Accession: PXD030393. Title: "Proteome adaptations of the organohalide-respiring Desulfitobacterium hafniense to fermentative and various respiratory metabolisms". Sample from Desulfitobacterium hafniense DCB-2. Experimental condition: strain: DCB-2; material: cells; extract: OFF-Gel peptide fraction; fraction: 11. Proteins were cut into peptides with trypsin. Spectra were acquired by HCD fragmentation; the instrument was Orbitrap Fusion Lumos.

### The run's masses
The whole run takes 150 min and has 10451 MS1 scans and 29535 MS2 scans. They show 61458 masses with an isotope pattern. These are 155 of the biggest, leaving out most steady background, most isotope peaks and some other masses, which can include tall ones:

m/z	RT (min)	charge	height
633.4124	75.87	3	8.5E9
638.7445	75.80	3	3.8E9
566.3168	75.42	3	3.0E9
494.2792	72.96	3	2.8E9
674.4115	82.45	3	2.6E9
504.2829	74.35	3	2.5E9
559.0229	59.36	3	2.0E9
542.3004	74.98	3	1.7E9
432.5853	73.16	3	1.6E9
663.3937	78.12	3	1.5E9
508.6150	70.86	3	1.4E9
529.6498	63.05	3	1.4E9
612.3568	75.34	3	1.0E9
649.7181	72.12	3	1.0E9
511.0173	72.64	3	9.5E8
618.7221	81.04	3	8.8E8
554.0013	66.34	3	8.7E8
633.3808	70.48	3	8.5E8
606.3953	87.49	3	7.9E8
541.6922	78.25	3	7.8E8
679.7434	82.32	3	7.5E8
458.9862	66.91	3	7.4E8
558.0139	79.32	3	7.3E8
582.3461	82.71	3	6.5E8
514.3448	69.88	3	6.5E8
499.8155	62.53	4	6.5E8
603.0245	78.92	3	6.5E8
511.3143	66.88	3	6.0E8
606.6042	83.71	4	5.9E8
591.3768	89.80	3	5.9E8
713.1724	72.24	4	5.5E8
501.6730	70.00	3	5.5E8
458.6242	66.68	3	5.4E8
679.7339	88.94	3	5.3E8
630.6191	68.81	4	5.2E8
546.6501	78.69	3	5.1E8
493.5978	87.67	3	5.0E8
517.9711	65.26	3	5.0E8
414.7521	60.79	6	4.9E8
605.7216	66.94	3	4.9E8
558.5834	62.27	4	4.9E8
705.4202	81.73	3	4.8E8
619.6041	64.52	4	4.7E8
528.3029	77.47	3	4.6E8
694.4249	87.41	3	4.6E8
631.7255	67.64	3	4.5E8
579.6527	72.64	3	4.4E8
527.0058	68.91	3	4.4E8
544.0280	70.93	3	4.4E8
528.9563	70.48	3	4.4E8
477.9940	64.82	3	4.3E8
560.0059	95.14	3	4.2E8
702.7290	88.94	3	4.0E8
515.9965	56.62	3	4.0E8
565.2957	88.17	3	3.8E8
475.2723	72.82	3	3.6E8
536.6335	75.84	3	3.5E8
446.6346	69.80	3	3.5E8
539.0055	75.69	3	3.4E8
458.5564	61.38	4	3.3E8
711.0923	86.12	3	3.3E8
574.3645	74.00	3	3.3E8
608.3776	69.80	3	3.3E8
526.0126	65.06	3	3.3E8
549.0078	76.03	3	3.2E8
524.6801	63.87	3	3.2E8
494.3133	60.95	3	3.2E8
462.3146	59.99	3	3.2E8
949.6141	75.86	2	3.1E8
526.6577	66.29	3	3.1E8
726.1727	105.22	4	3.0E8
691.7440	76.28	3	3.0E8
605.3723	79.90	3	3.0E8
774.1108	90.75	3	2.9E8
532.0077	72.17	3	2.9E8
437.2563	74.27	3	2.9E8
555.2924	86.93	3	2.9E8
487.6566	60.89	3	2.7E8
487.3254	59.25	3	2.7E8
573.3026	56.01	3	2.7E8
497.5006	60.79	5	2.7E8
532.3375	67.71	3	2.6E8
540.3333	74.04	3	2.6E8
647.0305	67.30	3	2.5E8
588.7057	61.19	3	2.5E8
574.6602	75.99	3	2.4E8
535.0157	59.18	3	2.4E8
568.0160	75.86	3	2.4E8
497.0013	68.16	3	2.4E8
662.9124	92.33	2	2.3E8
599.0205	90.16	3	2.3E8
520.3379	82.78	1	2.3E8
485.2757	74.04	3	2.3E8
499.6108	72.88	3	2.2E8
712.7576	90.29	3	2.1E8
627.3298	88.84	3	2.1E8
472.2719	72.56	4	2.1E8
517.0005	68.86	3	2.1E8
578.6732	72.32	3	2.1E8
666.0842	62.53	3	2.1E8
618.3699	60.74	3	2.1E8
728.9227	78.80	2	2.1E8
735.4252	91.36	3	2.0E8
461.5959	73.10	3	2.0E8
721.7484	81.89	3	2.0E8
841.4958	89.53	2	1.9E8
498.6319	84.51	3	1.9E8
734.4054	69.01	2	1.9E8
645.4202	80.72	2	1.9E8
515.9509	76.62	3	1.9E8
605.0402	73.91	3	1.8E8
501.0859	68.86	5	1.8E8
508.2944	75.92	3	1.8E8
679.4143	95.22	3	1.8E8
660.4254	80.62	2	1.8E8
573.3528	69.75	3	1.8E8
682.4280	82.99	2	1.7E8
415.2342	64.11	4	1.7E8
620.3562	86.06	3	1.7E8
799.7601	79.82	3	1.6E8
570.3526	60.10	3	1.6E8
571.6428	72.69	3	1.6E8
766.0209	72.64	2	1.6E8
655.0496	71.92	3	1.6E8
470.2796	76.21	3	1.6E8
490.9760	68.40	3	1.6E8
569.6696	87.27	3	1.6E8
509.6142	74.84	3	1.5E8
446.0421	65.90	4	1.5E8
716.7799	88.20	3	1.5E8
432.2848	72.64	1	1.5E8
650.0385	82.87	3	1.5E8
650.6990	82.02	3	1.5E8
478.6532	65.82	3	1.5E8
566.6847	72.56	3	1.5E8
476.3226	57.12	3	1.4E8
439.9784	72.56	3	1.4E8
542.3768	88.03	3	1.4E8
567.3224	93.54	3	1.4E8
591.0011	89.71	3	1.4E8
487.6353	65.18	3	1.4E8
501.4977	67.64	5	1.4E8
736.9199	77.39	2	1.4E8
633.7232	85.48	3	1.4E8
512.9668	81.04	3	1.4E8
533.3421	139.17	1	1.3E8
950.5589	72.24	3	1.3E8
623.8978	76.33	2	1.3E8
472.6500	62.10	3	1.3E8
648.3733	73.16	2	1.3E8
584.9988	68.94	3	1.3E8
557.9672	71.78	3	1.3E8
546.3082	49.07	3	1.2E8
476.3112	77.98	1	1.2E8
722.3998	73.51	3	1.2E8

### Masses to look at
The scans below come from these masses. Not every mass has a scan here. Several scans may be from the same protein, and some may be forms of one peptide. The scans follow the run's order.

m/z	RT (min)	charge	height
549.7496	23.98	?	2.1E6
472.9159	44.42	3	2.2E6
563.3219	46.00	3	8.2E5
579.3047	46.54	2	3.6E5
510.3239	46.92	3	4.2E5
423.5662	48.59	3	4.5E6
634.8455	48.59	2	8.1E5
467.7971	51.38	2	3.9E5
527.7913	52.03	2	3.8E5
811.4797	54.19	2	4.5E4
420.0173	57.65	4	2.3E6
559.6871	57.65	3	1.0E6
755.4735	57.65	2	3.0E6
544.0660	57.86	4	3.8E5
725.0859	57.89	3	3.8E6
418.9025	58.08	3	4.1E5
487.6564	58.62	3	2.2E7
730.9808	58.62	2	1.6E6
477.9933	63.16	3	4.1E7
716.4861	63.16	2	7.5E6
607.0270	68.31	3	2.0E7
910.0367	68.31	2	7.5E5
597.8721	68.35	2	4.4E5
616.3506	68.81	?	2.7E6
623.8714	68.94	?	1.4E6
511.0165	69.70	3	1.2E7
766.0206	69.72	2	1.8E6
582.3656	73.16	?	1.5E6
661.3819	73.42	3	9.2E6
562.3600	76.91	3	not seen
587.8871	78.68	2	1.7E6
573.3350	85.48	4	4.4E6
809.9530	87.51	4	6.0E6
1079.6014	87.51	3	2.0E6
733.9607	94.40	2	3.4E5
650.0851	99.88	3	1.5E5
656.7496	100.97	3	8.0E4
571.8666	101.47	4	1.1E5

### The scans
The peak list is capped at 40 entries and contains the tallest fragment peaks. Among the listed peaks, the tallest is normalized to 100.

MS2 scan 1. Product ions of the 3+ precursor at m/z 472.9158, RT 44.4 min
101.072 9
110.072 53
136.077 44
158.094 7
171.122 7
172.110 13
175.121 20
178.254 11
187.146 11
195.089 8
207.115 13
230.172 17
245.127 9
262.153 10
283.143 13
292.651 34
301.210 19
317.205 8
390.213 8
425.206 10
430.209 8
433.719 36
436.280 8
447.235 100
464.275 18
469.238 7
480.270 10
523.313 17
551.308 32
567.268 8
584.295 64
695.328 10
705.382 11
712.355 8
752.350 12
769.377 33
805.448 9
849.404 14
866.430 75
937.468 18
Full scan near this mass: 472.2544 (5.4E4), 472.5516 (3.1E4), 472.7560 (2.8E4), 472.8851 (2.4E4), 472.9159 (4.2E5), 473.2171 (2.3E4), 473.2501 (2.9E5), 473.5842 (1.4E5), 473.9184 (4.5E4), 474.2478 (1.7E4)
Interpreted peaks: none
Possible sequences: no confident match

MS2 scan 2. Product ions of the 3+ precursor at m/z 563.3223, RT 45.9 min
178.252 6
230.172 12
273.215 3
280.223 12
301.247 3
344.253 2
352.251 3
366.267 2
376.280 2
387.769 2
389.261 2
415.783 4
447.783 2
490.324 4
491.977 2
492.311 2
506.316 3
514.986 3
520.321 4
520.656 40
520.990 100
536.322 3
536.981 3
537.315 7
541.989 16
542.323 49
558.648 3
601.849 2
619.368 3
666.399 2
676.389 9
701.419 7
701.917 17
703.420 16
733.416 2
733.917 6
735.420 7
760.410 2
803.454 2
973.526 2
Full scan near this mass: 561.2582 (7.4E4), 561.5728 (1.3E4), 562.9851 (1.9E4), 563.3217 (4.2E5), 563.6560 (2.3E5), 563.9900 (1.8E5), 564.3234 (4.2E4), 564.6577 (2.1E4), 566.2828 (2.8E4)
Interpreted peaks: none
Possible sequences: unassigned

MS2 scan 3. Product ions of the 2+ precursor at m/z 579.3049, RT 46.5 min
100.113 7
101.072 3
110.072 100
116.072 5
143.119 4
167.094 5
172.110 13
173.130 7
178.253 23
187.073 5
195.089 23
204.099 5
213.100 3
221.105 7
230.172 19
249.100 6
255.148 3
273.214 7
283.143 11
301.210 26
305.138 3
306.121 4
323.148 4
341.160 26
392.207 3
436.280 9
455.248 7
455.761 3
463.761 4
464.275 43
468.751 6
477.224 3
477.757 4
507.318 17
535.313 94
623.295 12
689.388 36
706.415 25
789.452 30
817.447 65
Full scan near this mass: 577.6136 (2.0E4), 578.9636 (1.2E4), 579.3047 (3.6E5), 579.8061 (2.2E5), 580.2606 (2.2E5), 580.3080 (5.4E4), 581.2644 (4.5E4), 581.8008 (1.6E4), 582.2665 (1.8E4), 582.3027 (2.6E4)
Interpreted peaks: 110.072: H immonium, 535.313: b3, 817.447: b6, 464.275: b2, 689.388: b5, 789.452: a6, 341.160: y3, 301.210: b1, 195.089: int HG, 230.172: tag ion, 507.318: a3, 623.295: y6, 283.143: int PGQ, 436.280: a2, 273.214: a1, 468.751: b7-H2O²⁺, 204.099: y2, 187.073: y2-NH3, 167.094: int HG-CO, 477.757: b7²⁺, 323.148: y3-H2O, 477.224: int PGQHG, 101.072: Q immonium
Possible sequences:
* (+229.16)-AYAPGQHGQ	98%
Protein: Small ribosomal subunit protein uS4 (rpsD, B8G1Z3)

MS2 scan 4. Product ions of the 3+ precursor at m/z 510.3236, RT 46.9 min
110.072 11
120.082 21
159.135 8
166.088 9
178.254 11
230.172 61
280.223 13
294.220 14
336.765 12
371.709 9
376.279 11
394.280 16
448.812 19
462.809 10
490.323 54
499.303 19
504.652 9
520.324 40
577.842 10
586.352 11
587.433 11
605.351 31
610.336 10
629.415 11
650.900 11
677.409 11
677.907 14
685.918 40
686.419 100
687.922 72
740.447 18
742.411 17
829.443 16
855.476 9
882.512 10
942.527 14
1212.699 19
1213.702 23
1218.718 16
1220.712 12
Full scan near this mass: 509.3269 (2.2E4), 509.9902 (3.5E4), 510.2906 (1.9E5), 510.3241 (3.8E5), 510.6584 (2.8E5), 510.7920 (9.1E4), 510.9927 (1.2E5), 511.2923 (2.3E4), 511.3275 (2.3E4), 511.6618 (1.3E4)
Interpreted peaks: 230.172: tag ion, 490.323: y2, 520.324: b5²⁺, 605.351: y3, 742.411: y4, 829.443: y5, 394.280: b3²⁺, 942.527: y6, 294.220: b1²⁺, 587.433: b1, 376.279: y1, 110.072: H immonium, 462.809: b4²⁺, 371.709: y4²⁺, 504.652: parent-NH3³⁺
Possible sequences:
* (+229.16)-K(+229.16)LSHDNK(+229.16)	99%
Protein: Transcriptional regulator, XRE family (Dhaf_1407, B8FNT8)

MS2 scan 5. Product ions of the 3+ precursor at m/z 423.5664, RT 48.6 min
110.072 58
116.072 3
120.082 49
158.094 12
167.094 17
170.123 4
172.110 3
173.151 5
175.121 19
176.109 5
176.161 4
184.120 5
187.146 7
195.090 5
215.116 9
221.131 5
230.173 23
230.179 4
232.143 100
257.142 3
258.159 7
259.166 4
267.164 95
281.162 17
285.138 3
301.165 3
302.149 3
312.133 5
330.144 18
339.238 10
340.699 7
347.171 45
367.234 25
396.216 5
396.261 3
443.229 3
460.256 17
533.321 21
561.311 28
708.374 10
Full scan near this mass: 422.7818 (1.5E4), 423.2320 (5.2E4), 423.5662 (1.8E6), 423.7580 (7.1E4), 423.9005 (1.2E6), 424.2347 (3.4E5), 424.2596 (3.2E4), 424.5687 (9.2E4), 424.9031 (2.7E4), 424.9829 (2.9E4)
Interpreted peaks: 232.143: y2, 110.072: H immonium, 120.082: F immonium, 347.171: y3, 561.311: b3, 367.234: b1, 230.173: tag ion, 533.321: a3, 175.121: y1, 330.144: y3-NH3, 460.256: y4, 281.162: b3²⁺, 167.094: int GH-CO, 158.094: y1-NH3, 339.238: a1, 215.116: y2-NH3, 396.216: b5-H2O²⁺, 184.120: b1²⁺, 195.090: int GH, 396.261: a2, 257.142: int HF-CO, 285.138: int HF, 443.229: y4-NH3
Possible sequences:
* (+229.16)-HGHFTIN(+0.98)GR	98%
Protein: Small ribosomal subunit protein uS4 (rpsD, B8G1Z3)

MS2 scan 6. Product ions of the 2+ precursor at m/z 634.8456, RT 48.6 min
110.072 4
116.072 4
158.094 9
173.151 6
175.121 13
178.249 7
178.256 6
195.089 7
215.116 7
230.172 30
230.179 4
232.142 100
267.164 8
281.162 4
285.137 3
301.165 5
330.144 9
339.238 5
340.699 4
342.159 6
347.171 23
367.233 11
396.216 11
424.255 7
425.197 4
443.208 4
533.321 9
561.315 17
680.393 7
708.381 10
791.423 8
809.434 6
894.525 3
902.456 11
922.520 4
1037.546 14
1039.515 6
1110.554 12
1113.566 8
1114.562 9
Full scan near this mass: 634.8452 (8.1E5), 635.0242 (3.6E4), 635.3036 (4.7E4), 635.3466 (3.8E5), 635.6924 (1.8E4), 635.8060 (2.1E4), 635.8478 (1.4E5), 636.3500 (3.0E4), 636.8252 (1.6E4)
Same neutral mass as scan 5, at another charge and at about the same time. Recurring here: that scan's b1, b3, y1, y2 and y3.
Interpreted peaks: 232.142: y2, 230.172: tag ion, 347.171: y3, 561.315: b3, 1037.546: b7, 175.121: y1, 902.456: y8, 396.216: b5-H2O²⁺, 367.233: b1, 708.381: b4, 158.094: y1-NH3, 330.144: y3-NH3, 533.321: a3, 791.423: b5-H2O, 215.116: y2-NH3, 195.089: int GH, 424.255: b2, 680.393: a4, 809.434: b5, 342.159: int GHF, 339.238: a1, 110.072: H immonium, 443.208: int GHFT, 922.520: b6, 894.525: a6, 285.137: int HF
Possible sequences:
* (+229.16)-HGHFTIN(+0.98)GR	99%
Protein: Small ribosomal subunit protein uS4 (rpsD, B8G1Z3)

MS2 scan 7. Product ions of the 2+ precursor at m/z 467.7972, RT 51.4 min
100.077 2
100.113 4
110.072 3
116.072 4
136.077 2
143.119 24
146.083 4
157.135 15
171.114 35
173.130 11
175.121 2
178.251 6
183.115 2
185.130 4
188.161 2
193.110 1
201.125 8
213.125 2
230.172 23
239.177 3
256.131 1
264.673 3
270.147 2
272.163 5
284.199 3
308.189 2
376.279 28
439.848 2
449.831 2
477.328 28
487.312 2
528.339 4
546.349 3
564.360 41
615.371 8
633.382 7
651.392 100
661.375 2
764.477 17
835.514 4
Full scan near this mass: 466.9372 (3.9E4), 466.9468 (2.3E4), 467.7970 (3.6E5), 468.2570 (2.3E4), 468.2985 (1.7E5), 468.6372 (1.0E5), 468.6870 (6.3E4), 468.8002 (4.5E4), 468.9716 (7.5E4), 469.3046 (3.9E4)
Interpreted peaks: 651.392: y4, 564.360: y3, 171.114: b2, 376.279: y1, 477.328: y2, 143.119: a2, 230.172: tag ion, 764.477: y5, 157.135: int AI-CO, 173.130: int IS-CO, 201.125: int IS, 633.382: y4-H2O, 272.163: int AIS, 835.514: y6, 185.130: int AI, 546.349: y3-H2O, 284.199: b3, 183.115: int IS-H2O
Possible sequences:
* VAISSTK(+229.16)	99%
Protein: 3-oxoacyl-[acyl-carrier-protein] synthase 2 (Dhaf_3814, B8FRS0)

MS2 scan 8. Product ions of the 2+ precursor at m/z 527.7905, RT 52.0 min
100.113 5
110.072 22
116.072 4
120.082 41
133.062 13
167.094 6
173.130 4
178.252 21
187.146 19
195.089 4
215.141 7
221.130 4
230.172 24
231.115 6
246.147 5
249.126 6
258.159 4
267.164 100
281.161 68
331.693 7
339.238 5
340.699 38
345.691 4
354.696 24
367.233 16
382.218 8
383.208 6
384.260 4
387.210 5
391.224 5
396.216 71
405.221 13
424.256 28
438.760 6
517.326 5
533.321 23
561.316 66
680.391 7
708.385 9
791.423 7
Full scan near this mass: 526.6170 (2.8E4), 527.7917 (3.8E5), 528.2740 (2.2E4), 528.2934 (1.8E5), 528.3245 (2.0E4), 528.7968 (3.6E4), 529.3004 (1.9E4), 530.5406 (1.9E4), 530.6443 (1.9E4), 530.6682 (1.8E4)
Relative to scan 6, this peptide measures about 214.11 Da lighter. Shared peaks include that scan's b1, b2, b3 and b4. Moved by the same mass: scan 6's y3 to 133.062 (y1 here).
Interpreted peaks: 396.216: b5-H2O²⁺, 561.316: b3, 120.082: F immonium, 424.256: b2, 230.172: tag ion, 354.696: b4²⁺, 533.321: a3, 110.072: H immonium, 187.146: int TI-CO, 367.233: b1, 405.221: b5²⁺, 133.062: y1, 708.385: b4, 791.423: b5-H2O, 215.141: int TI, 680.391: a4, 249.126: int FT, 231.115: int FT-H2O, 167.094: int GH-CO, 246.147: y2, 339.238: a1, 195.089: int GH, 221.130: int FT-CO, 345.691: b4-H2O²⁺
Possible sequences:
* (+229.16)-HGHFTIN	99%
Protein: Small ribosomal subunit protein uS4 (rpsD, B8G1Z3)

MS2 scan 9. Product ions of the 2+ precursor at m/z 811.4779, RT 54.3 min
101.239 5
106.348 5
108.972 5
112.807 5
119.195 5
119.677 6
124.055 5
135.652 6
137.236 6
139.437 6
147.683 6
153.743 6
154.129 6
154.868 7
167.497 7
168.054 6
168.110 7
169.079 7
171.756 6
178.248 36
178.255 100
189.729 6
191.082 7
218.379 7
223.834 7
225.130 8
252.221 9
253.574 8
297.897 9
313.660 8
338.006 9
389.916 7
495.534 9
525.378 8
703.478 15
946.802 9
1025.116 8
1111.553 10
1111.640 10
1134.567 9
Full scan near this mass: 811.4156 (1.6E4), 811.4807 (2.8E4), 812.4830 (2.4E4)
Interpreted peaks: none
Possible sequences: unidentified

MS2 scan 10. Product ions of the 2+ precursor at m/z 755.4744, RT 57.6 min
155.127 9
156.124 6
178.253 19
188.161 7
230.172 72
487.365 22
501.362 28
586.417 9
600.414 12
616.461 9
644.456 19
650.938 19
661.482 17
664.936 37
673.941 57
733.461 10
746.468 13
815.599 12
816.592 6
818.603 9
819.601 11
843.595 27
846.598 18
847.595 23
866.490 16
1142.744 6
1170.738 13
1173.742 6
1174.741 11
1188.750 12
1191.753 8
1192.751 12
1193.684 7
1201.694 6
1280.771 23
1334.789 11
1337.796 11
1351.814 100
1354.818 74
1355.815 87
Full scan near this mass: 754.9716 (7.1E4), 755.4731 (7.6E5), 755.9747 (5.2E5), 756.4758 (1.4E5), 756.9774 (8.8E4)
Interpreted peaks: 230.172: tag ion, 664.936: b6²⁺, 644.456: b2, 866.490: y5, 746.468: parent-H2O²⁺, 600.414: b5²⁺, 616.461: a2
Possible sequences:
* (+229.16)-GK(+229.16)K(+229.16)PTEY	35%
Protein: Small ribosomal subunit protein uS4 (rpsD, B8G1Z3), if the peptide is right

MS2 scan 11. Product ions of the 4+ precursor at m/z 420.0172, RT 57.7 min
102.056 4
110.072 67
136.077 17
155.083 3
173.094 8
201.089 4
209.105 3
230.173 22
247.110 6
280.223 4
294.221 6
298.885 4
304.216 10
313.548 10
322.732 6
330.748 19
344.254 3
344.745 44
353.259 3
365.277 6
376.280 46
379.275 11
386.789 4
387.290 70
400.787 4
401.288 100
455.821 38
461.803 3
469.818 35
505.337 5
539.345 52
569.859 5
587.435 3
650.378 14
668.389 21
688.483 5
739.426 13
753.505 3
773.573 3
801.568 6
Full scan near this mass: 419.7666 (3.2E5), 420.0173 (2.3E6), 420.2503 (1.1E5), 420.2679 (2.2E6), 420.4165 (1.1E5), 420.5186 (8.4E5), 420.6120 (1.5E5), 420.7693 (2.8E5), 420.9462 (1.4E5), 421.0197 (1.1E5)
Interpreted peaks: 401.288: b3²⁺, 110.072: H immonium, 539.345: y2, 376.280: y1, 344.745: b2²⁺, 469.818: b4²⁺, 230.173: tag ion, 668.389: y3, 136.077: Y immonium, 650.378: y3-H2O, 739.426: y4, 313.548: b4³⁺, 173.094: int AE-CO, 801.568: b3, 294.221: b1²⁺, 505.337: b5²⁺, 688.483: b2, 569.859: b6²⁺, 201.089: int AE, 102.056: E immonium, 773.573: a3, 587.435: b1, 209.105: int HA
Possible sequences:
* (+229.16)-K(+229.16)TLHAEYK(+229.16)	99%
Protein: P-type Ca(2+) transporter (Dhaf_2380, B8FTH5)

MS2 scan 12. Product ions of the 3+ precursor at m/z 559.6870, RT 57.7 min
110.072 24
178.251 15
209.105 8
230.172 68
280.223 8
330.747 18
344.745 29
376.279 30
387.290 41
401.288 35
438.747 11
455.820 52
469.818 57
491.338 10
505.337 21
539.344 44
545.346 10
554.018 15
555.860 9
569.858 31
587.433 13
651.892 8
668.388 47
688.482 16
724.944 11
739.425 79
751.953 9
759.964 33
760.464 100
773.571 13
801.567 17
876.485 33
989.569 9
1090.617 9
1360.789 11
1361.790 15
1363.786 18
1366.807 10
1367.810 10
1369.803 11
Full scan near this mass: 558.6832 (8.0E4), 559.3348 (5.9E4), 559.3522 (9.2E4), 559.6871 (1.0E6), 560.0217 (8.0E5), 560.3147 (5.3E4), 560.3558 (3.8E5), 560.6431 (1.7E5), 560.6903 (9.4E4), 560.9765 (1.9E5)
The same neutral mass as scan 11, at another charge and at about the same time. Shared peaks include that scan's b3²⁺, b4²⁺, b5²⁺, b6²⁺, y1, y2, y3 and y4.
Interpreted peaks: 739.425: y4, 230.172: tag ion, 469.818: b4²⁺, 668.388: y3, 539.344: y2, 401.288: b3²⁺, 876.485: y5, 569.858: b6²⁺, 376.279: y1, 344.745: b2²⁺, 110.072: H immonium, 505.337: b5²⁺, 801.567: b3, 688.482: b2, 773.571: a3, 587.433: b1, 438.747: y5²⁺, 1090.617: y7, 989.569: y6, 209.105: int HA
Possible sequences:
* (+229.16)-K(+229.16)TLHAEYK(+229.16)	99%
Protein: P-type Ca(2+) transporter (Dhaf_2380, B8FTH5)

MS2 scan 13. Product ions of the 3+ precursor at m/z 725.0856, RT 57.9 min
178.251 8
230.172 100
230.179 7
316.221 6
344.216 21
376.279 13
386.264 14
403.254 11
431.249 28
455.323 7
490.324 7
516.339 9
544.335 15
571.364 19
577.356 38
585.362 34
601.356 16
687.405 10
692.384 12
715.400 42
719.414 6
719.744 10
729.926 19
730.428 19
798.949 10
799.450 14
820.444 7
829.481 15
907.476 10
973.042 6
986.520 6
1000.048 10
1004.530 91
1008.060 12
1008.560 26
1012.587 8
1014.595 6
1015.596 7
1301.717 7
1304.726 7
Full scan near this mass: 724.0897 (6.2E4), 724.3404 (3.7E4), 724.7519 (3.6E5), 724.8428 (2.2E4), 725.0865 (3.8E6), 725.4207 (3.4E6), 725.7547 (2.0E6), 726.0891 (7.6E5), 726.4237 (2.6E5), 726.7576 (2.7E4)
Interpreted peaks: 230.172: tag ion, 1004.530: y7, 715.400: b5, 577.356: y3, 585.362: b7²⁺, 431.249: b2, 344.216: b1, 730.428: y9²⁺+i, 729.926: y9²⁺, 601.356: b4, 544.335: b3, 799.450: b11²⁺+i, 376.279: y1, 692.384: y4, 403.254: a2, 719.744: parent-NH3³⁺+i, 798.949: b11²⁺, 907.476: y6, 687.405: a5, 516.339: a3, 820.444: y5, 455.323: int PK(+229.16), 490.324: y2, 316.221: a1, 719.414: parent-NH3³⁺, 986.520: y7-H2O
Possible sequences:
* (+229.16)-NSIGNPK(+229.16)PSQDSNK(+229.16)	99%
Protein: RsgI N-terminal anti-sigma domain-containing protein (Dhaf_4760, B8FZ03)

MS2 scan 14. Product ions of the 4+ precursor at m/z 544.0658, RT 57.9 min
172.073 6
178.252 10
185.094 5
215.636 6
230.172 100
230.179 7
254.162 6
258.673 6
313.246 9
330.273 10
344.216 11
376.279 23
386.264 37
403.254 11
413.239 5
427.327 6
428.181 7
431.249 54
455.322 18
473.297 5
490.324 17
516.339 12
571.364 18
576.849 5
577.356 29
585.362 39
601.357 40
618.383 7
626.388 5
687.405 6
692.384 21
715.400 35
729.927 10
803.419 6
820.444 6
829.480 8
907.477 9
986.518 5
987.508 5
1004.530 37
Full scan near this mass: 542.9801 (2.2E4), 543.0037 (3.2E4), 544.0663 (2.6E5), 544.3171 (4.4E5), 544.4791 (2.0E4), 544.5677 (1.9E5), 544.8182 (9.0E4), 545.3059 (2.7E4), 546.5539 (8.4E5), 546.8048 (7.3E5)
The same neutral mass as scan 13, at another charge and at about the same time. Shared peaks include that scan's y1, y2, y3, y4, y5, y6, y7 and y9²⁺.
Interpreted peaks: 230.172: tag ion, 431.249: b2, 601.357: b4, 585.362: b7²⁺, 1004.530: y7, 715.400: b5, 577.356: y3, 376.279: y1, 692.384: y4, 455.322: int PK(+229.16), 490.324: y2, 516.339: a3, 344.216: b1, 403.254: a2, 729.927: y9²⁺, 907.477: y6, 428.181: int PSQD, 687.405: a5, 172.073: int GN, 427.327: int PK(+229.16)-CO, 820.444: y5, 803.419: y5-NH3, 987.508: y7-NH3, 626.388: int GNPK(+229.16), 576.849: b7-NH3²⁺, 185.094: int PS, 473.297: y2-NH3, 986.518: y7-H2O, 413.239: b2-H2O
Possible sequences:
* (+229.16)-NSIGNPK(+229.16)PSQDSNK(+229.16)	90%
* (+229.16)-NGISNPK(+229.16)PSQDSNK(+229.16)	5%
The fragments do not clearly separate these candidates.
Protein: RsgI N-terminal anti-sigma domain-containing protein (Dhaf_4760, B8FZ03)

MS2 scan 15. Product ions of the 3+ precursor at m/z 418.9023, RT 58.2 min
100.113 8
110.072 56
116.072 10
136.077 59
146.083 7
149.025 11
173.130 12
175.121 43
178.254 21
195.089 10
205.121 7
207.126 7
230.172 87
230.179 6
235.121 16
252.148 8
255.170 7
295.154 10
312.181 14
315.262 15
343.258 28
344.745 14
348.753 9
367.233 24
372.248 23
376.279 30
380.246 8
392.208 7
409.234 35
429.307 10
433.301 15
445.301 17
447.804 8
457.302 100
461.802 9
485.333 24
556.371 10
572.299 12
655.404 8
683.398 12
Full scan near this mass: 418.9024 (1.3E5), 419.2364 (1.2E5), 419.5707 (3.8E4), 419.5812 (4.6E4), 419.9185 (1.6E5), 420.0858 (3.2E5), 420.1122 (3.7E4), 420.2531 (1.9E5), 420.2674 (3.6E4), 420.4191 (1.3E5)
Interpreted peaks: 457.302: b2, 230.172: tag ion, 136.077: Y immonium, 110.072: H immonium, 175.121: y1, 409.234: y3, 343.258: b1, 235.121: int PH, 315.262: a1, 312.181: y2, 683.398: b4, 572.299: y4, 429.307: a2, 295.154: y2-NH3, 655.404: a4, 205.121: y3²⁺, 392.208: y3-NH3, 207.126: int PH-CO
Possible sequences:
* (+229.16)-INPEYPHR	99%
Protein: 4Fe-4S ferredoxin iron-sulfur binding domain protein (Dhaf_0259, B8G0Q8)

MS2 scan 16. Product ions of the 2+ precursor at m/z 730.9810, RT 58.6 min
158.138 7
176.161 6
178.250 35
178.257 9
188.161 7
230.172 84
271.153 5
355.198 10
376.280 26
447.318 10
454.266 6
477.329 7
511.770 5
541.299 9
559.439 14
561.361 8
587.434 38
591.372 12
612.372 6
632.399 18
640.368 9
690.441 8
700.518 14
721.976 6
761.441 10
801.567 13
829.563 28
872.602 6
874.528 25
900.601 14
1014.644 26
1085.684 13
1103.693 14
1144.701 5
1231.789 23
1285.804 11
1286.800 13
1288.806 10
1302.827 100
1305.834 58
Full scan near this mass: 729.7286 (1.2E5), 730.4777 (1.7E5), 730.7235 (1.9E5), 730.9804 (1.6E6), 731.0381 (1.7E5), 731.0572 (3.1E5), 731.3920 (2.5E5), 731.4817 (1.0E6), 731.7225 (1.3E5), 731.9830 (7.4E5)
Interpreted peaks: 230.172: tag ion, 587.434: b1, 829.563: b3, 1014.644: b5, 376.280: y1, 874.528: y6, 632.399: y4, 900.601: b4, 700.518: b2, 559.439: a1, 801.567: a3, 1085.684: b6, 447.318: y2, 761.441: y5, 561.361: y3, 872.602: a4, 721.976: parent-H2O²⁺
Possible sequences:
* (+229.16)-K(+229.16)LEANAK(+229.16)	99%
Protein: Redox-active disulfide protein 2 (Dhaf_1221, B8G163)

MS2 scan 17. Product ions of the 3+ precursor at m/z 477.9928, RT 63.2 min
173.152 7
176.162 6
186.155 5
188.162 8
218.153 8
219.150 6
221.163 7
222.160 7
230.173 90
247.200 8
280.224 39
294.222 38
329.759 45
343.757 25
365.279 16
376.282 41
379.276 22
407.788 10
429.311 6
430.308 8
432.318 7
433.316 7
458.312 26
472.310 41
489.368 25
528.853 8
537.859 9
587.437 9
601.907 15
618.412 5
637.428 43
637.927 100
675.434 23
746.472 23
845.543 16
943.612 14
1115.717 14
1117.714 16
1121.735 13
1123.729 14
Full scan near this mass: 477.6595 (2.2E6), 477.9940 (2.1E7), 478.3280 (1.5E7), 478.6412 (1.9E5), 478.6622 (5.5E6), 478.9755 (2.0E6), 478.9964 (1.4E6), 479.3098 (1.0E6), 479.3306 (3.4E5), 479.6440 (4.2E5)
Interpreted peaks: 230.173: tag ion, 472.310: b5²⁺, 376.282: y1, 294.222: b1²⁺, 489.368: y2, 343.757: b2²⁺, 675.434: y4, 746.472: y5, 379.276: b3²⁺, 845.543: y6, 943.612: b5, 407.788: b4²⁺, 587.437: b1, 528.853: b6²⁺, 618.412: y3
Possible sequences:
* (+229.16)-K(+229.16)VAGEIK(+229.16)	99%
Protein: 3-oxoacyl-[acyl-carrier-protein] synthase 2 (Dhaf_3814, B8FRS0)

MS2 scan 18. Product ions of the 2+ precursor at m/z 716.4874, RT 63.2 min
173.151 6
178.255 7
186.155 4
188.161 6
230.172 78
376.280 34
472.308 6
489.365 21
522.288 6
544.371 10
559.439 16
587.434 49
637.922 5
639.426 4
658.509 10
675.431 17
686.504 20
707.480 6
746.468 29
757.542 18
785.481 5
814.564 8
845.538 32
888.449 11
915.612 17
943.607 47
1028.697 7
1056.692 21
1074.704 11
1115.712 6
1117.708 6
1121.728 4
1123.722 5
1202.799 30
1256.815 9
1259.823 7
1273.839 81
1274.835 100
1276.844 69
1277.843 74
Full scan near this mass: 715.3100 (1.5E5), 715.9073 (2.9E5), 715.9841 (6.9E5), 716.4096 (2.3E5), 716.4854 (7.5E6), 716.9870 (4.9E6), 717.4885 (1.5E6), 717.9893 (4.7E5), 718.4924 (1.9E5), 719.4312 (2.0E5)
The same neutral mass as scan 17, in a different charge state and at about the same time. Recurring here: that scan's b1, b5, b5²⁺, y1, y2, y4, y5 and y6.
Interpreted peaks: 230.172: tag ion, 587.434: b1, 943.607: b5, 376.280: y1, 845.538: y6, 746.468: y5, 489.365: y2, 1056.692: b6, 686.504: b2, 757.542: b3, 675.431: y4, 915.612: a5, 559.439: a1, 658.509: a2, 814.564: b4, 1028.697: a6, 472.308: b5²⁺, 707.480: parent-H2O²⁺
Possible sequences:
* (+229.16)-K(+229.16)VAGEIK(+229.16)	99%
Protein: 3-oxoacyl-[acyl-carrier-protein] synthase 2 (Dhaf_3814, B8FRS0)

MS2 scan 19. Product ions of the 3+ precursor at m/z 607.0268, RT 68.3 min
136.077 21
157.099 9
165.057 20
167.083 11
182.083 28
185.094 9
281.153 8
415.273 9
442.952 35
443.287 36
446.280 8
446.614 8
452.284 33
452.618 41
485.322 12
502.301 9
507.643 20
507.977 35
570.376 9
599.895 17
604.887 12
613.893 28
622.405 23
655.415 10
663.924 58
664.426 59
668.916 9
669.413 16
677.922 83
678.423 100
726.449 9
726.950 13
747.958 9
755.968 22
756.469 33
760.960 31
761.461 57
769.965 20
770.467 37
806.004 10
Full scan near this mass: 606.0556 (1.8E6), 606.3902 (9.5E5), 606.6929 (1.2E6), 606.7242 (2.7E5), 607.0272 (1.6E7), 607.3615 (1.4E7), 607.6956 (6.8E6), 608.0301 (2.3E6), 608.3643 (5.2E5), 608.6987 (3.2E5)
Interpreted peaks: 678.423: b8²⁺+i, 677.922: b8²⁺, 770.467: b10²⁺+i, 760.960: b10-H2O²⁺, 613.893: b7²⁺, 182.083: y1, 136.077: Y immonium, 769.965: b10²⁺, 669.413: b8-NH3²⁺, 726.950: b9²⁺+i, 604.887: b7-H2O²⁺, 485.322: b4²⁺, 726.449: b9²⁺, 668.916: b8-H2O²⁺, 570.376: b6²⁺, 281.153: y2
Possible sequences:
* (+229.16)-RK(+229.16)PELGSQPSVY	99%
Protein: 4Fe-4S ferredoxin iron-sulfur binding domain protein (Dhaf_0259, B8G0Q8)

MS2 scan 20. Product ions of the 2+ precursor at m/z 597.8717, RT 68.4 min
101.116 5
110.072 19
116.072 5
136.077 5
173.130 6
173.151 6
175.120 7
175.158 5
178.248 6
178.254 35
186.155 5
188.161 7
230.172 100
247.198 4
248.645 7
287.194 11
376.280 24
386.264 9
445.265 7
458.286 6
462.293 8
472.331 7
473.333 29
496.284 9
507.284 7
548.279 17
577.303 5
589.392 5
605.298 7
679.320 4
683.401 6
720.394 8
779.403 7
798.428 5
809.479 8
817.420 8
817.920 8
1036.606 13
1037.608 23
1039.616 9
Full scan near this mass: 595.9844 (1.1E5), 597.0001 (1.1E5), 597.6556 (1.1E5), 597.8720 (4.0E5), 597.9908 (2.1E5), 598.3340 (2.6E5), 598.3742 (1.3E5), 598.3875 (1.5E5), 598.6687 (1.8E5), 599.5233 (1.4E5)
Interpreted peaks: 230.172: tag ion, 376.280: y1, 287.194: b1, 386.264: b2, 720.394: b5, 809.479: y5, 136.077: Y immonium, 589.392: y3
Possible sequences:
* (+229.16)-GVGYNVK(+229.16)	90%
Protein: Redox-sensing transcriptional repressor Rex (rex, B8FVF9)

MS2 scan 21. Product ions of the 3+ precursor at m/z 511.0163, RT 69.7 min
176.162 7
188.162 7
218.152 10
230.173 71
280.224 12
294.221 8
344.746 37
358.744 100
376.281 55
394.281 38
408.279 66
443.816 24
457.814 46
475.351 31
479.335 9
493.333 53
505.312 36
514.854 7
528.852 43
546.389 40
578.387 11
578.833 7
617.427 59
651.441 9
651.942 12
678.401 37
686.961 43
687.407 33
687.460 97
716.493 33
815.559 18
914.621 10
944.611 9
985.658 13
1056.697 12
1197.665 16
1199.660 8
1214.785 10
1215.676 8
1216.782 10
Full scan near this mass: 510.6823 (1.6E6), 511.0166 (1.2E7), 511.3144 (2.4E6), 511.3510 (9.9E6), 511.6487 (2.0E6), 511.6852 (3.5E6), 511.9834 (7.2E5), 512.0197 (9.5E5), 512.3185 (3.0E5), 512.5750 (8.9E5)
Interpreted peaks: 358.744: b2²⁺, 230.173: tag ion, 408.279: b3²⁺, 617.427: y4, 376.281: y1, 493.333: b5²⁺, 457.814: b4²⁺, 528.852: b6²⁺, 546.389: y3, 716.493: y5, 475.351: y2, 815.559: y6, 985.658: b5, 1056.697: b6, 578.387: b7²⁺, 914.621: b4, 944.611: y7, 294.221: b1²⁺
Possible sequences:
* (+229.16)-K(+229.16)EVVAAVK(+229.16)	99%
Protein: Transketolase central region (Dhaf_4744, B8FYY7)

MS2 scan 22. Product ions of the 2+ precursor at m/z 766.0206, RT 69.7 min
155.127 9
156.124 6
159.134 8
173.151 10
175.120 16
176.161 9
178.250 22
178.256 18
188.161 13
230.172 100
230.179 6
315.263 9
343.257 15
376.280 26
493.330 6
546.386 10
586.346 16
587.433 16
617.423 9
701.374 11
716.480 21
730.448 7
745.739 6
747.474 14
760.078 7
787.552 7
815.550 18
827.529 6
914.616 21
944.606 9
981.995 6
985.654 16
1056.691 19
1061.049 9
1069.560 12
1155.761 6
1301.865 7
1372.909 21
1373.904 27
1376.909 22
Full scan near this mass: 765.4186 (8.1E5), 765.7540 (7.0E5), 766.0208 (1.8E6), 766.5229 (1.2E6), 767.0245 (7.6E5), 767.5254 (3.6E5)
The same neutral mass as scan 21, in a different charge state and at about the same time. Recurring here: scan 21's b4, b5, b5²⁺, b6, y1, y3, y4 and y7.
Interpreted peaks: 230.172: tag ion, 376.280: y1, 914.616: b4, 716.480: b2, 1056.691: b6, 815.550: b3, 985.654: b5, 587.433: b1, 546.386: y3, 617.423: y4, 944.606: y7, 787.552: a3, 1155.761: b7, 493.330: b5²⁺
Possible sequences:
* (+229.16)-K(+229.16)EVVAAVK(+229.16)	99%
Protein: Transketolase central region (Dhaf_4744, B8FYY7)

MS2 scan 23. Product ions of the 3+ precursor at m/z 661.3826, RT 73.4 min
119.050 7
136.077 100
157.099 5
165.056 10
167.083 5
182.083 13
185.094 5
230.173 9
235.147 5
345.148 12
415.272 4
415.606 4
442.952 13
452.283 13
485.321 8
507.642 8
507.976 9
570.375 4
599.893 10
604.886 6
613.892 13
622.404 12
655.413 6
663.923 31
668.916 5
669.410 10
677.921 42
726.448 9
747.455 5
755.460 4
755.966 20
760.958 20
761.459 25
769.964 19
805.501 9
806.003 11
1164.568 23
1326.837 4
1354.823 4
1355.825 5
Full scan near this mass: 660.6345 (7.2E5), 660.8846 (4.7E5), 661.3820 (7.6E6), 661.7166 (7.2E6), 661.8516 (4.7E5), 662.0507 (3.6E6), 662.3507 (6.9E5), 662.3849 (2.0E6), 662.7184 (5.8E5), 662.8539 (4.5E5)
Compared with scan 19, this peptide measures about 163.07 Da heavier. Shared peaks include scan 19's b4²⁺, b6²⁺, b7²⁺, b8²⁺, b9²⁺, b10²⁺ and y1.
Interpreted peaks: 136.077: Y immonium, 677.921: b8²⁺, 761.459: b10-H2O²⁺+i, 760.958: b10-H2O²⁺, 769.964: b10²⁺, 182.083: y1, 613.892: b7²⁺, 345.148: y2, 669.410: b8-NH3²⁺, 230.173: tag ion, 726.448: b9²⁺, 485.321: b4²⁺, 604.886: b7-H2O²⁺, 167.083: int PS-H2O, 157.099: int PS-CO, 185.094: int PS, 1355.825: b8+i, 668.916: b8-H2O²⁺, 1354.823: b8, 1326.837: a8, 570.375: b6²⁺
Possible sequences:
* (+229.16)-RK(+229.16)PELGSQPSVYY	99%
Protein: 4Fe-4S ferredoxin iron-sulfur binding domain protein (Dhaf_0259, B8G0Q8)

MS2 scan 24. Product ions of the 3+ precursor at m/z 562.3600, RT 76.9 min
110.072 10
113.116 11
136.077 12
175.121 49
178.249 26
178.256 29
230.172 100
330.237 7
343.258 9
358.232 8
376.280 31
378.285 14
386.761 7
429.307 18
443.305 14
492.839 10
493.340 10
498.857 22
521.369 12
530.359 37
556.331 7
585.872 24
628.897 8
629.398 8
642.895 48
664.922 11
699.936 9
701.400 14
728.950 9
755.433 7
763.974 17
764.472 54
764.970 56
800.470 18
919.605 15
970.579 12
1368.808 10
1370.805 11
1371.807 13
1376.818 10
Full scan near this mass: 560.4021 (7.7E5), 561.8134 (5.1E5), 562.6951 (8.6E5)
Interpreted peaks: 230.172: tag ion, 175.121: y1, 642.895: b8²⁺, 585.872: b7²⁺, 800.470: y7, 701.400: y6, 443.305: b4²⁺, 970.579: y9, 493.340: b5²⁺+i, 492.839: b5²⁺, 358.232: b1, 330.237: a1, 386.761: b3²⁺
Possible sequences:
* (+229.16)-QK(+229.16)GIVGENLLR	99%
Protein: Small ribosomal subunit protein uS4 (rpsD, B8G1Z3)

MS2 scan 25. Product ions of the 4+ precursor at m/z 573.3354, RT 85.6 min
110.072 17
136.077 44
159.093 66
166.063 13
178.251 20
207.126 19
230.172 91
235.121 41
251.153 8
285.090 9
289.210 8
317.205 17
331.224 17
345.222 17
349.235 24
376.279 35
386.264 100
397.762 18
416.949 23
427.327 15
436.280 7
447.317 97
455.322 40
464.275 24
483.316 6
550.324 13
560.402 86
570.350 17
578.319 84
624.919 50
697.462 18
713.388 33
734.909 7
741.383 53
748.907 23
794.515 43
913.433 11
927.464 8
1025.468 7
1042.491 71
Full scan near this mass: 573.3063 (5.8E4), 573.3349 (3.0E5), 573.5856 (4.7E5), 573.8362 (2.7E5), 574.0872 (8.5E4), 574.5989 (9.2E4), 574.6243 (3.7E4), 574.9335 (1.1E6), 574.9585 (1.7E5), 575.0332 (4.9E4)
Interpreted peaks: 447.317: y2, 230.172: tag ion, 560.402: y3, 578.319: b3, 1042.491: b6, 159.093: W immonium, 741.383: b4, 624.919: y7²⁺, 136.077: Y immonium, 794.515: y5, 235.121: int PH, 455.322: int PK(+229.16), 376.279: y1, 713.388: a4, 464.275: b2, 349.235: y4²⁺, 748.907: b8²⁺, 416.949: y7³⁺, 207.126: int PH-CO, 397.762: y5²⁺, 697.462: y4, 317.205: b1, 570.350: int DPK(+229.16), 110.072: H immonium, 427.327: int PK(+229.16)-CO, 550.324: a3, 251.153: int HL, 289.210: a1, 927.464: b5, 436.280: a2, 1025.468: b6-NH3
Possible sequences:
* (+229.16)-SFNYWDPK(+229.16)PHLAK(+229.16)	99%
Protein: 4Fe-4S ferredoxin iron-sulfur binding domain protein (Dhaf_0259, B8G0Q8)

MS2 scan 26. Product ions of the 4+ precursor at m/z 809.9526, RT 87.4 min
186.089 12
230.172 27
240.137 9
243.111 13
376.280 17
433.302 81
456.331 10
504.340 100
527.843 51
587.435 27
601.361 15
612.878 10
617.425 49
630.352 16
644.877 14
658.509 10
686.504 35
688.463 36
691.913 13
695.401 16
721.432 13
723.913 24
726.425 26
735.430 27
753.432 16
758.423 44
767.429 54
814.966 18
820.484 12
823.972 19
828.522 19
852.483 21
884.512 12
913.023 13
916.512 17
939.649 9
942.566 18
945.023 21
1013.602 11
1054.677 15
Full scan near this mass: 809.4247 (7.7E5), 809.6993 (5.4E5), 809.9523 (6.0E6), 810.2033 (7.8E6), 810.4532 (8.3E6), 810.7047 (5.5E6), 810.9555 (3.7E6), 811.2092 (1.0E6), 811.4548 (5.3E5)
Interpreted peaks: 504.340: y3, 433.302: y2, 767.429: b11²⁺, 527.843: b6²⁺, 617.425: y4, 758.423: b11-H2O²⁺, 688.463: y5, 686.504: b2, 587.435: b1, 230.172: tag ion, 723.913: b10²⁺, 945.023: b15²⁺, 852.483: b13²⁺, 828.522: y7-CH4SO, 823.972: b12²⁺, 814.966: b12-H2O²⁺, 942.566: y8-CH4SO, 916.512: b14²⁺, 376.280: y1, 695.401: b9²⁺, 601.361: b7²⁺, 1054.677: b6, 644.877: b8²⁺, 243.111: int GQG, 186.089: int GQ, 1013.602: y9-CH4SO, 658.509: a2, 939.649: b5
Possible sequences:
* (+229.16)-K(+229.16)VPGVDM(+15.99)STGSLGQGLSAANGM(+15.99)ALAGK(+229.16)	99%
Protein: Transketolase domain protein (Dhaf_4745, B8FYY8)

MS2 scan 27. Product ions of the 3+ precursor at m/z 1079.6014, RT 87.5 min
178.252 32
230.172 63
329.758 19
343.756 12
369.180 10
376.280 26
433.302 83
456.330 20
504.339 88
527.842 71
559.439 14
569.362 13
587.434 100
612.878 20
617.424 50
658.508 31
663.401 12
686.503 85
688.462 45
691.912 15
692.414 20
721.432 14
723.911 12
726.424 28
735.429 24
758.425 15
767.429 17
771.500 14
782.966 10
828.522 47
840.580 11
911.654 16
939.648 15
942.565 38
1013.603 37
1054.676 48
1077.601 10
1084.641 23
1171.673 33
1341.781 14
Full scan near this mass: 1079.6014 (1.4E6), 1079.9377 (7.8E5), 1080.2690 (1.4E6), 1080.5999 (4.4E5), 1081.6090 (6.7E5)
The same neutral mass as scan 26, at another charge and at about the same time. Shared peaks include scan 26's b6²⁺, b10²⁺, b11²⁺, y1, y2, y3, y4 and y5.
Interpreted peaks: 587.434: b1, 504.339: y3, 686.503: b2, 433.302: y2, 527.842: b6²⁺, 230.172: tag ion, 617.424: y4, 1054.676: b6, 828.522: y7-CH4SO, 688.462: y5, 942.565: y8-CH4SO, 1013.603: y9-CH4SO, 1171.673: y11-CH4SO, 658.508: a2, 376.280: y1, 1084.641: y10-CH4SO, 767.429: b11²⁺, 911.654: a5, 939.648: b5, 758.425: b11-H2O²⁺, 771.500: y6-CH4SO, 1341.781: y13-CH4SO, 559.439: a1, 723.911: b10²⁺, 343.756: b2²⁺, 840.580: b4, 369.180: int PGVD, 1077.601: y9
Possible sequences:
* (+229.16)-K(+229.16)VPGVDM(+15.99)STGSLGQGLSAANGM(+15.99)ALAGK(+229.16)	98%
Protein: Transketolase domain protein (Dhaf_4745, B8FYY8)

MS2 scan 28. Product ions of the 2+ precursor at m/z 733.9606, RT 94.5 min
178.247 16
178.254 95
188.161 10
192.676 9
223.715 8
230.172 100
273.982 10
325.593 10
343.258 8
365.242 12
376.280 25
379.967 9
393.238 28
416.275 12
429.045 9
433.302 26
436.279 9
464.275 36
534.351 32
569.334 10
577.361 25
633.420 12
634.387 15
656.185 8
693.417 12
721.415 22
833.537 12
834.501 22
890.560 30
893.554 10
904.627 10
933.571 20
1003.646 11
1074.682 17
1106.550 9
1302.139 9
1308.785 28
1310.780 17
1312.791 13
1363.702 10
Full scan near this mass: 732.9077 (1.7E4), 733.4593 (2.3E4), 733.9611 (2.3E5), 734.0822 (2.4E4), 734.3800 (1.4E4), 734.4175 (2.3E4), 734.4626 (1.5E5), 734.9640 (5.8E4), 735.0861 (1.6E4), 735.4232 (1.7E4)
Interpreted peaks: 230.172: tag ion, 464.275: b2, 534.351: y3, 890.560: y7, 393.238: b1, 433.302: y2, 376.280: y1, 577.361: b3, 834.501: b6, 721.415: b5, 933.571: b7, 1074.682: y9, 634.387: b4, 416.275: y2-NH3, 633.420: y4, 833.537: y6, 365.242: a1, 693.417: a5, 1003.646: y8, 436.279: a2
Possible sequences:
* (+229.16)-YALGSLVTGK(+229.16)	99%
Protein: 4-hydroxy-3-methylbut-2-enyl diphosphate reductase (ispH, B8G2Q3)

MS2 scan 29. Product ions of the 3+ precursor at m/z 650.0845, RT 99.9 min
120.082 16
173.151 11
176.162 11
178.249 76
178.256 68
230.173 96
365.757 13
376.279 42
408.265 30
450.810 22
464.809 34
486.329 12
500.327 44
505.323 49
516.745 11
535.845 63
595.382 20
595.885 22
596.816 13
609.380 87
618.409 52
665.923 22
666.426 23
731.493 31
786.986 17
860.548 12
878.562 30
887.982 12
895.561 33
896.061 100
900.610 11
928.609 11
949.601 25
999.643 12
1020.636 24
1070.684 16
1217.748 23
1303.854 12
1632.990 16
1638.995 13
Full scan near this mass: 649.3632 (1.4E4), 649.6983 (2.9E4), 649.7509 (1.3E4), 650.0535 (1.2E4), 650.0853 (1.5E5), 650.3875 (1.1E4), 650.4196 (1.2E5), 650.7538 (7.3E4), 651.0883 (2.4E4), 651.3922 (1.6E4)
Interpreted peaks: 230.173: tag ion, 609.380: b8²⁺, 535.845: b7²⁺, 618.409: y3, 505.323: y2, 500.327: b6²⁺, 376.279: y1, 464.809: b5²⁺, 731.493: y4, 878.562: y5, 408.265: b4²⁺, 949.601: y6, 1020.636: y7, 1217.748: b8, 666.426: b9²⁺+i, 665.923: b9²⁺, 786.986: b11²⁺, 1070.684: b7, 120.082: F immonium, 999.643: b6, 860.548: y5-H2O, 928.609: b5, 900.610: a5
Possible sequences:
* (+229.16)-GNK(+229.16)GIAAFILEK(+229.16)	99%
Protein: Acyl-CoA dehydrogenase domain protein (Dhaf_2863, B8FXG7)

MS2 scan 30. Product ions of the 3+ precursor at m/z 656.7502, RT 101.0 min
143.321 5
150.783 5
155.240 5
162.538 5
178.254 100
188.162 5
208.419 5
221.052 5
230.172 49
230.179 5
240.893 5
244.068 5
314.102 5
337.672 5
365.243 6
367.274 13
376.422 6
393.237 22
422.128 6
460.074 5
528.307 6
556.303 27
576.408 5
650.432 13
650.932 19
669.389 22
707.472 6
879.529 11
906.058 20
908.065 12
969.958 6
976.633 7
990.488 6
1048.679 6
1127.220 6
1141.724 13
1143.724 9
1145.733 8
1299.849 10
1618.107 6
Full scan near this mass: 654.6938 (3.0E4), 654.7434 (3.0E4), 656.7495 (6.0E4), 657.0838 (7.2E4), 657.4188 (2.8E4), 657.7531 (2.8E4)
Interpreted peaks: 230.172: tag ion, 556.303: b2, 669.389: b3, 393.237: b1, 650.932: y8²⁺+i, 650.432: y8²⁺, 367.274: y2²⁺, 879.529: b5, 1299.849: y8, 976.633: y5, 528.307: a2, 365.243: a1
Possible sequences:
* (+229.16)-YYLPLLAGDK(+229.16)K(+229.16)	85%
Protein: Abortive infection protein (Dhaf_3241, B8G1K7)

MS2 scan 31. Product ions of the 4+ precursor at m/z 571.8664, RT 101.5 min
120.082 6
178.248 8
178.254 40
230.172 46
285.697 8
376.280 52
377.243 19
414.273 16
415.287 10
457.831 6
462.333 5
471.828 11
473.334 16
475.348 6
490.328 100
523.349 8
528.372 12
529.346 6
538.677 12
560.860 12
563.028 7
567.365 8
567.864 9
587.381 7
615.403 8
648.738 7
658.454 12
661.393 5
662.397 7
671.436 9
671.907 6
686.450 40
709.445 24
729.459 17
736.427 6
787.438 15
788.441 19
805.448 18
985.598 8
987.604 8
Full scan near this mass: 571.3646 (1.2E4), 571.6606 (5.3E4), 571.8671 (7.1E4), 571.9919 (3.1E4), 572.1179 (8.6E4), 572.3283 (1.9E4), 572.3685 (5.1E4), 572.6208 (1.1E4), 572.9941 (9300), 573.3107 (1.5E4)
Interpreted peaks: 376.280: y1, 230.172: tag ion, 729.459: b9²⁺, 473.334: y2, 414.273: y5²⁺, 538.677: b10³⁺, 528.372: b5²⁺, 471.828: b4²⁺, 415.287: b3²⁺, 671.436: y4, 615.403: b7²⁺, 285.697: y3²⁺, 567.365: parent-H2O⁴⁺, 671.907: y10²⁺
Possible sequences:
* (+229.16)-LK(+229.16)EILSSLDRTPPK(+229.16)	99%
Protein: Small ribosomal subunit protein uS4 (rpsD, B8G1Z3)

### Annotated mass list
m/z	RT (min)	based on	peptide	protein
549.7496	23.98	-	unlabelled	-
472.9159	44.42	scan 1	unlabelled	-
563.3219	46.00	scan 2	unlabelled	-
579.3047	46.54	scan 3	(+229.16)-AYAPGQHGQ	rpsD
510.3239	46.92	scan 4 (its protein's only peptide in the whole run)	(+229.16)-K(+229.16)LSHDNK(+229.16)	Transcriptional regulator, XRE family (B8FNT8) (rests on one peptide)
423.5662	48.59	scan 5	(+229.16)-HGHFTIN(+0.98)GR	rpsD
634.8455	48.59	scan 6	(+229.16)-HGHFTIN(+0.98)GR	rpsD
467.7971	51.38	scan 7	VAISSTK(+229.16)	3-oxoacyl-[acyl-carrier-protein] synthase 2 (B8FRS0)
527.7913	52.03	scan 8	(+229.16)-HGHFTIN	rpsD
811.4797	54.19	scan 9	unlabelled	-
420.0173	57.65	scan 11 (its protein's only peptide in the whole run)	(+229.16)-K(+229.16)TLHAEYK(+229.16)	P-type Ca(2+) transporter (B8FTH5) (rests on one peptide)
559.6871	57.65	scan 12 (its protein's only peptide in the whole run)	(+229.16)-K(+229.16)TLHAEYK(+229.16)	P-type Ca(2+) transporter (B8FTH5) (rests on one peptide)
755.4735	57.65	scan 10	(+229.16)-GK(+229.16)K(+229.16)PTEY (only a guess)	rpsD, if the peptide is right
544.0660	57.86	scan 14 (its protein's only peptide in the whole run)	(+229.16)-NSIGNPK(+229.16)PSQDSNK(+229.16)	RsgI N-terminal anti-sigma domain-containing protein (B8FZ03) (rests on one peptide)
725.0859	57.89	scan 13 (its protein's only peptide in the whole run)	(+229.16)-NSIGNPK(+229.16)PSQDSNK(+229.16)	RsgI N-terminal anti-sigma domain-containing protein (B8FZ03) (rests on one peptide)
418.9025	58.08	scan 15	(+229.16)-INPEYPHR	4Fe-4S ferredoxin iron-sulfur binding domain protein (B8G0Q8)
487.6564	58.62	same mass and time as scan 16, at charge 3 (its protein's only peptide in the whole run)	(+229.16)-K(+229.16)LEANAK(+229.16)	Redox-active disulfide protein 2 (B8G163) (rests on one peptide)
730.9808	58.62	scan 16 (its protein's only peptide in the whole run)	(+229.16)-K(+229.16)LEANAK(+229.16)	Redox-active disulfide protein 2 (B8G163) (rests on one peptide)
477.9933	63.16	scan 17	(+229.16)-K(+229.16)VAGEIK(+229.16)	3-oxoacyl-[acyl-carrier-protein] synthase 2 (B8FRS0)
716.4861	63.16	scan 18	(+229.16)-K(+229.16)VAGEIK(+229.16)	3-oxoacyl-[acyl-carrier-protein] synthase 2 (B8FRS0)
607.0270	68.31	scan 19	(+229.16)-RK(+229.16)PELGSQPSVY	4Fe-4S ferredoxin iron-sulfur binding domain protein (B8G0Q8)
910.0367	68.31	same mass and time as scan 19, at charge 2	(+229.16)-RK(+229.16)PELGSQPSVY	4Fe-4S ferredoxin iron-sulfur binding domain protein (B8G0Q8)
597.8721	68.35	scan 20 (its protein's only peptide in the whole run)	(+229.16)-GVGYNVK(+229.16)	rex (rests on one peptide)
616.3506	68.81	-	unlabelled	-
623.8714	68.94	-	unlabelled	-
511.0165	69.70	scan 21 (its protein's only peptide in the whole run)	(+229.16)-K(+229.16)EVVAAVK(+229.16)	Transketolase central region (B8FYY7) (rests on one peptide)
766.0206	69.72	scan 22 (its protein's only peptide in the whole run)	(+229.16)-K(+229.16)EVVAAVK(+229.16)	Transketolase central region (B8FYY7) (rests on one peptide)
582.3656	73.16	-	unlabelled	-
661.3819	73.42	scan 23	(+229.16)-RK(+229.16)PELGSQPSVYY	4Fe-4S ferredoxin iron-sulfur binding domain protein (B8G0Q8)
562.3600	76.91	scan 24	(+229.16)-QK(+229.16)GIVGENLLR	rpsD
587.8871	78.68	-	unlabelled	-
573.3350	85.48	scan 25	(+229.16)-SFNYWDPK(+229.16)PHLAK(+229.16)	4Fe-4S ferredoxin iron-sulfur binding domain protein (B8G0Q8)
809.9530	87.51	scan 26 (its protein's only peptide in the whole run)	(+229.16)-K(+229.16)VPGVDM(+15.99)STGSLGQGLSAANGM(+15.99)ALAGK(+229.16)	Transketolase domain protein (B8FYY8) (rests on one peptide)
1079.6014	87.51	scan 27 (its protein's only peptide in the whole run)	(+229.16)-K(+229.16)VPGVDM(+15.99)STGSLGQGLSAANGM(+15.99)ALAGK(+229.16)	Transketolase domain protein (B8FYY8) (rests on one peptide)
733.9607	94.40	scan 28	(+229.16)-YALGSLVTGK(+229.16)	ispH
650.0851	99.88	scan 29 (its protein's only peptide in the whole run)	(+229.16)-GNK(+229.16)GIAAFILEK(+229.16)	Acyl-CoA dehydrogenase domain protein (B8FXG7) (rests on one peptide)
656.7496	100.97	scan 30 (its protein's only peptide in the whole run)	(+229.16)-YYLPLLAGDK(+229.16)K(+229.16)	Abortive infection protein (B8G1K7) (rests on one peptide)
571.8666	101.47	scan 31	(+229.16)-LK(+229.16)EILSSLDRTPPK(+229.16)	rpsD

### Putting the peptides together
- Scans 3, 5, 6, 8, 24 and 31: 5 peptides of Small ribosomal subunit protein uS4 (rpsD, B8G1Z3). These scans cover residues 37-45, 85-95, 123-131 and 158-171 of its 208 residues. Scan 10 may belong here too.
- Scans 7, 17 and 18: 2 peptides of 3-oxoacyl-[acyl-carrier-protein] synthase 2 (Dhaf_3814, B8FRS0). These scans cover residues 49-55 and 330-336 of its 412 residues.
- Scans 15, 19, 23 and 25: 4 peptides of 4Fe-4S ferredoxin iron-sulfur binding domain protein (Dhaf_0259, B8G0Q8). These scans cover residues 169-189 and 244-256 of its 264 residues.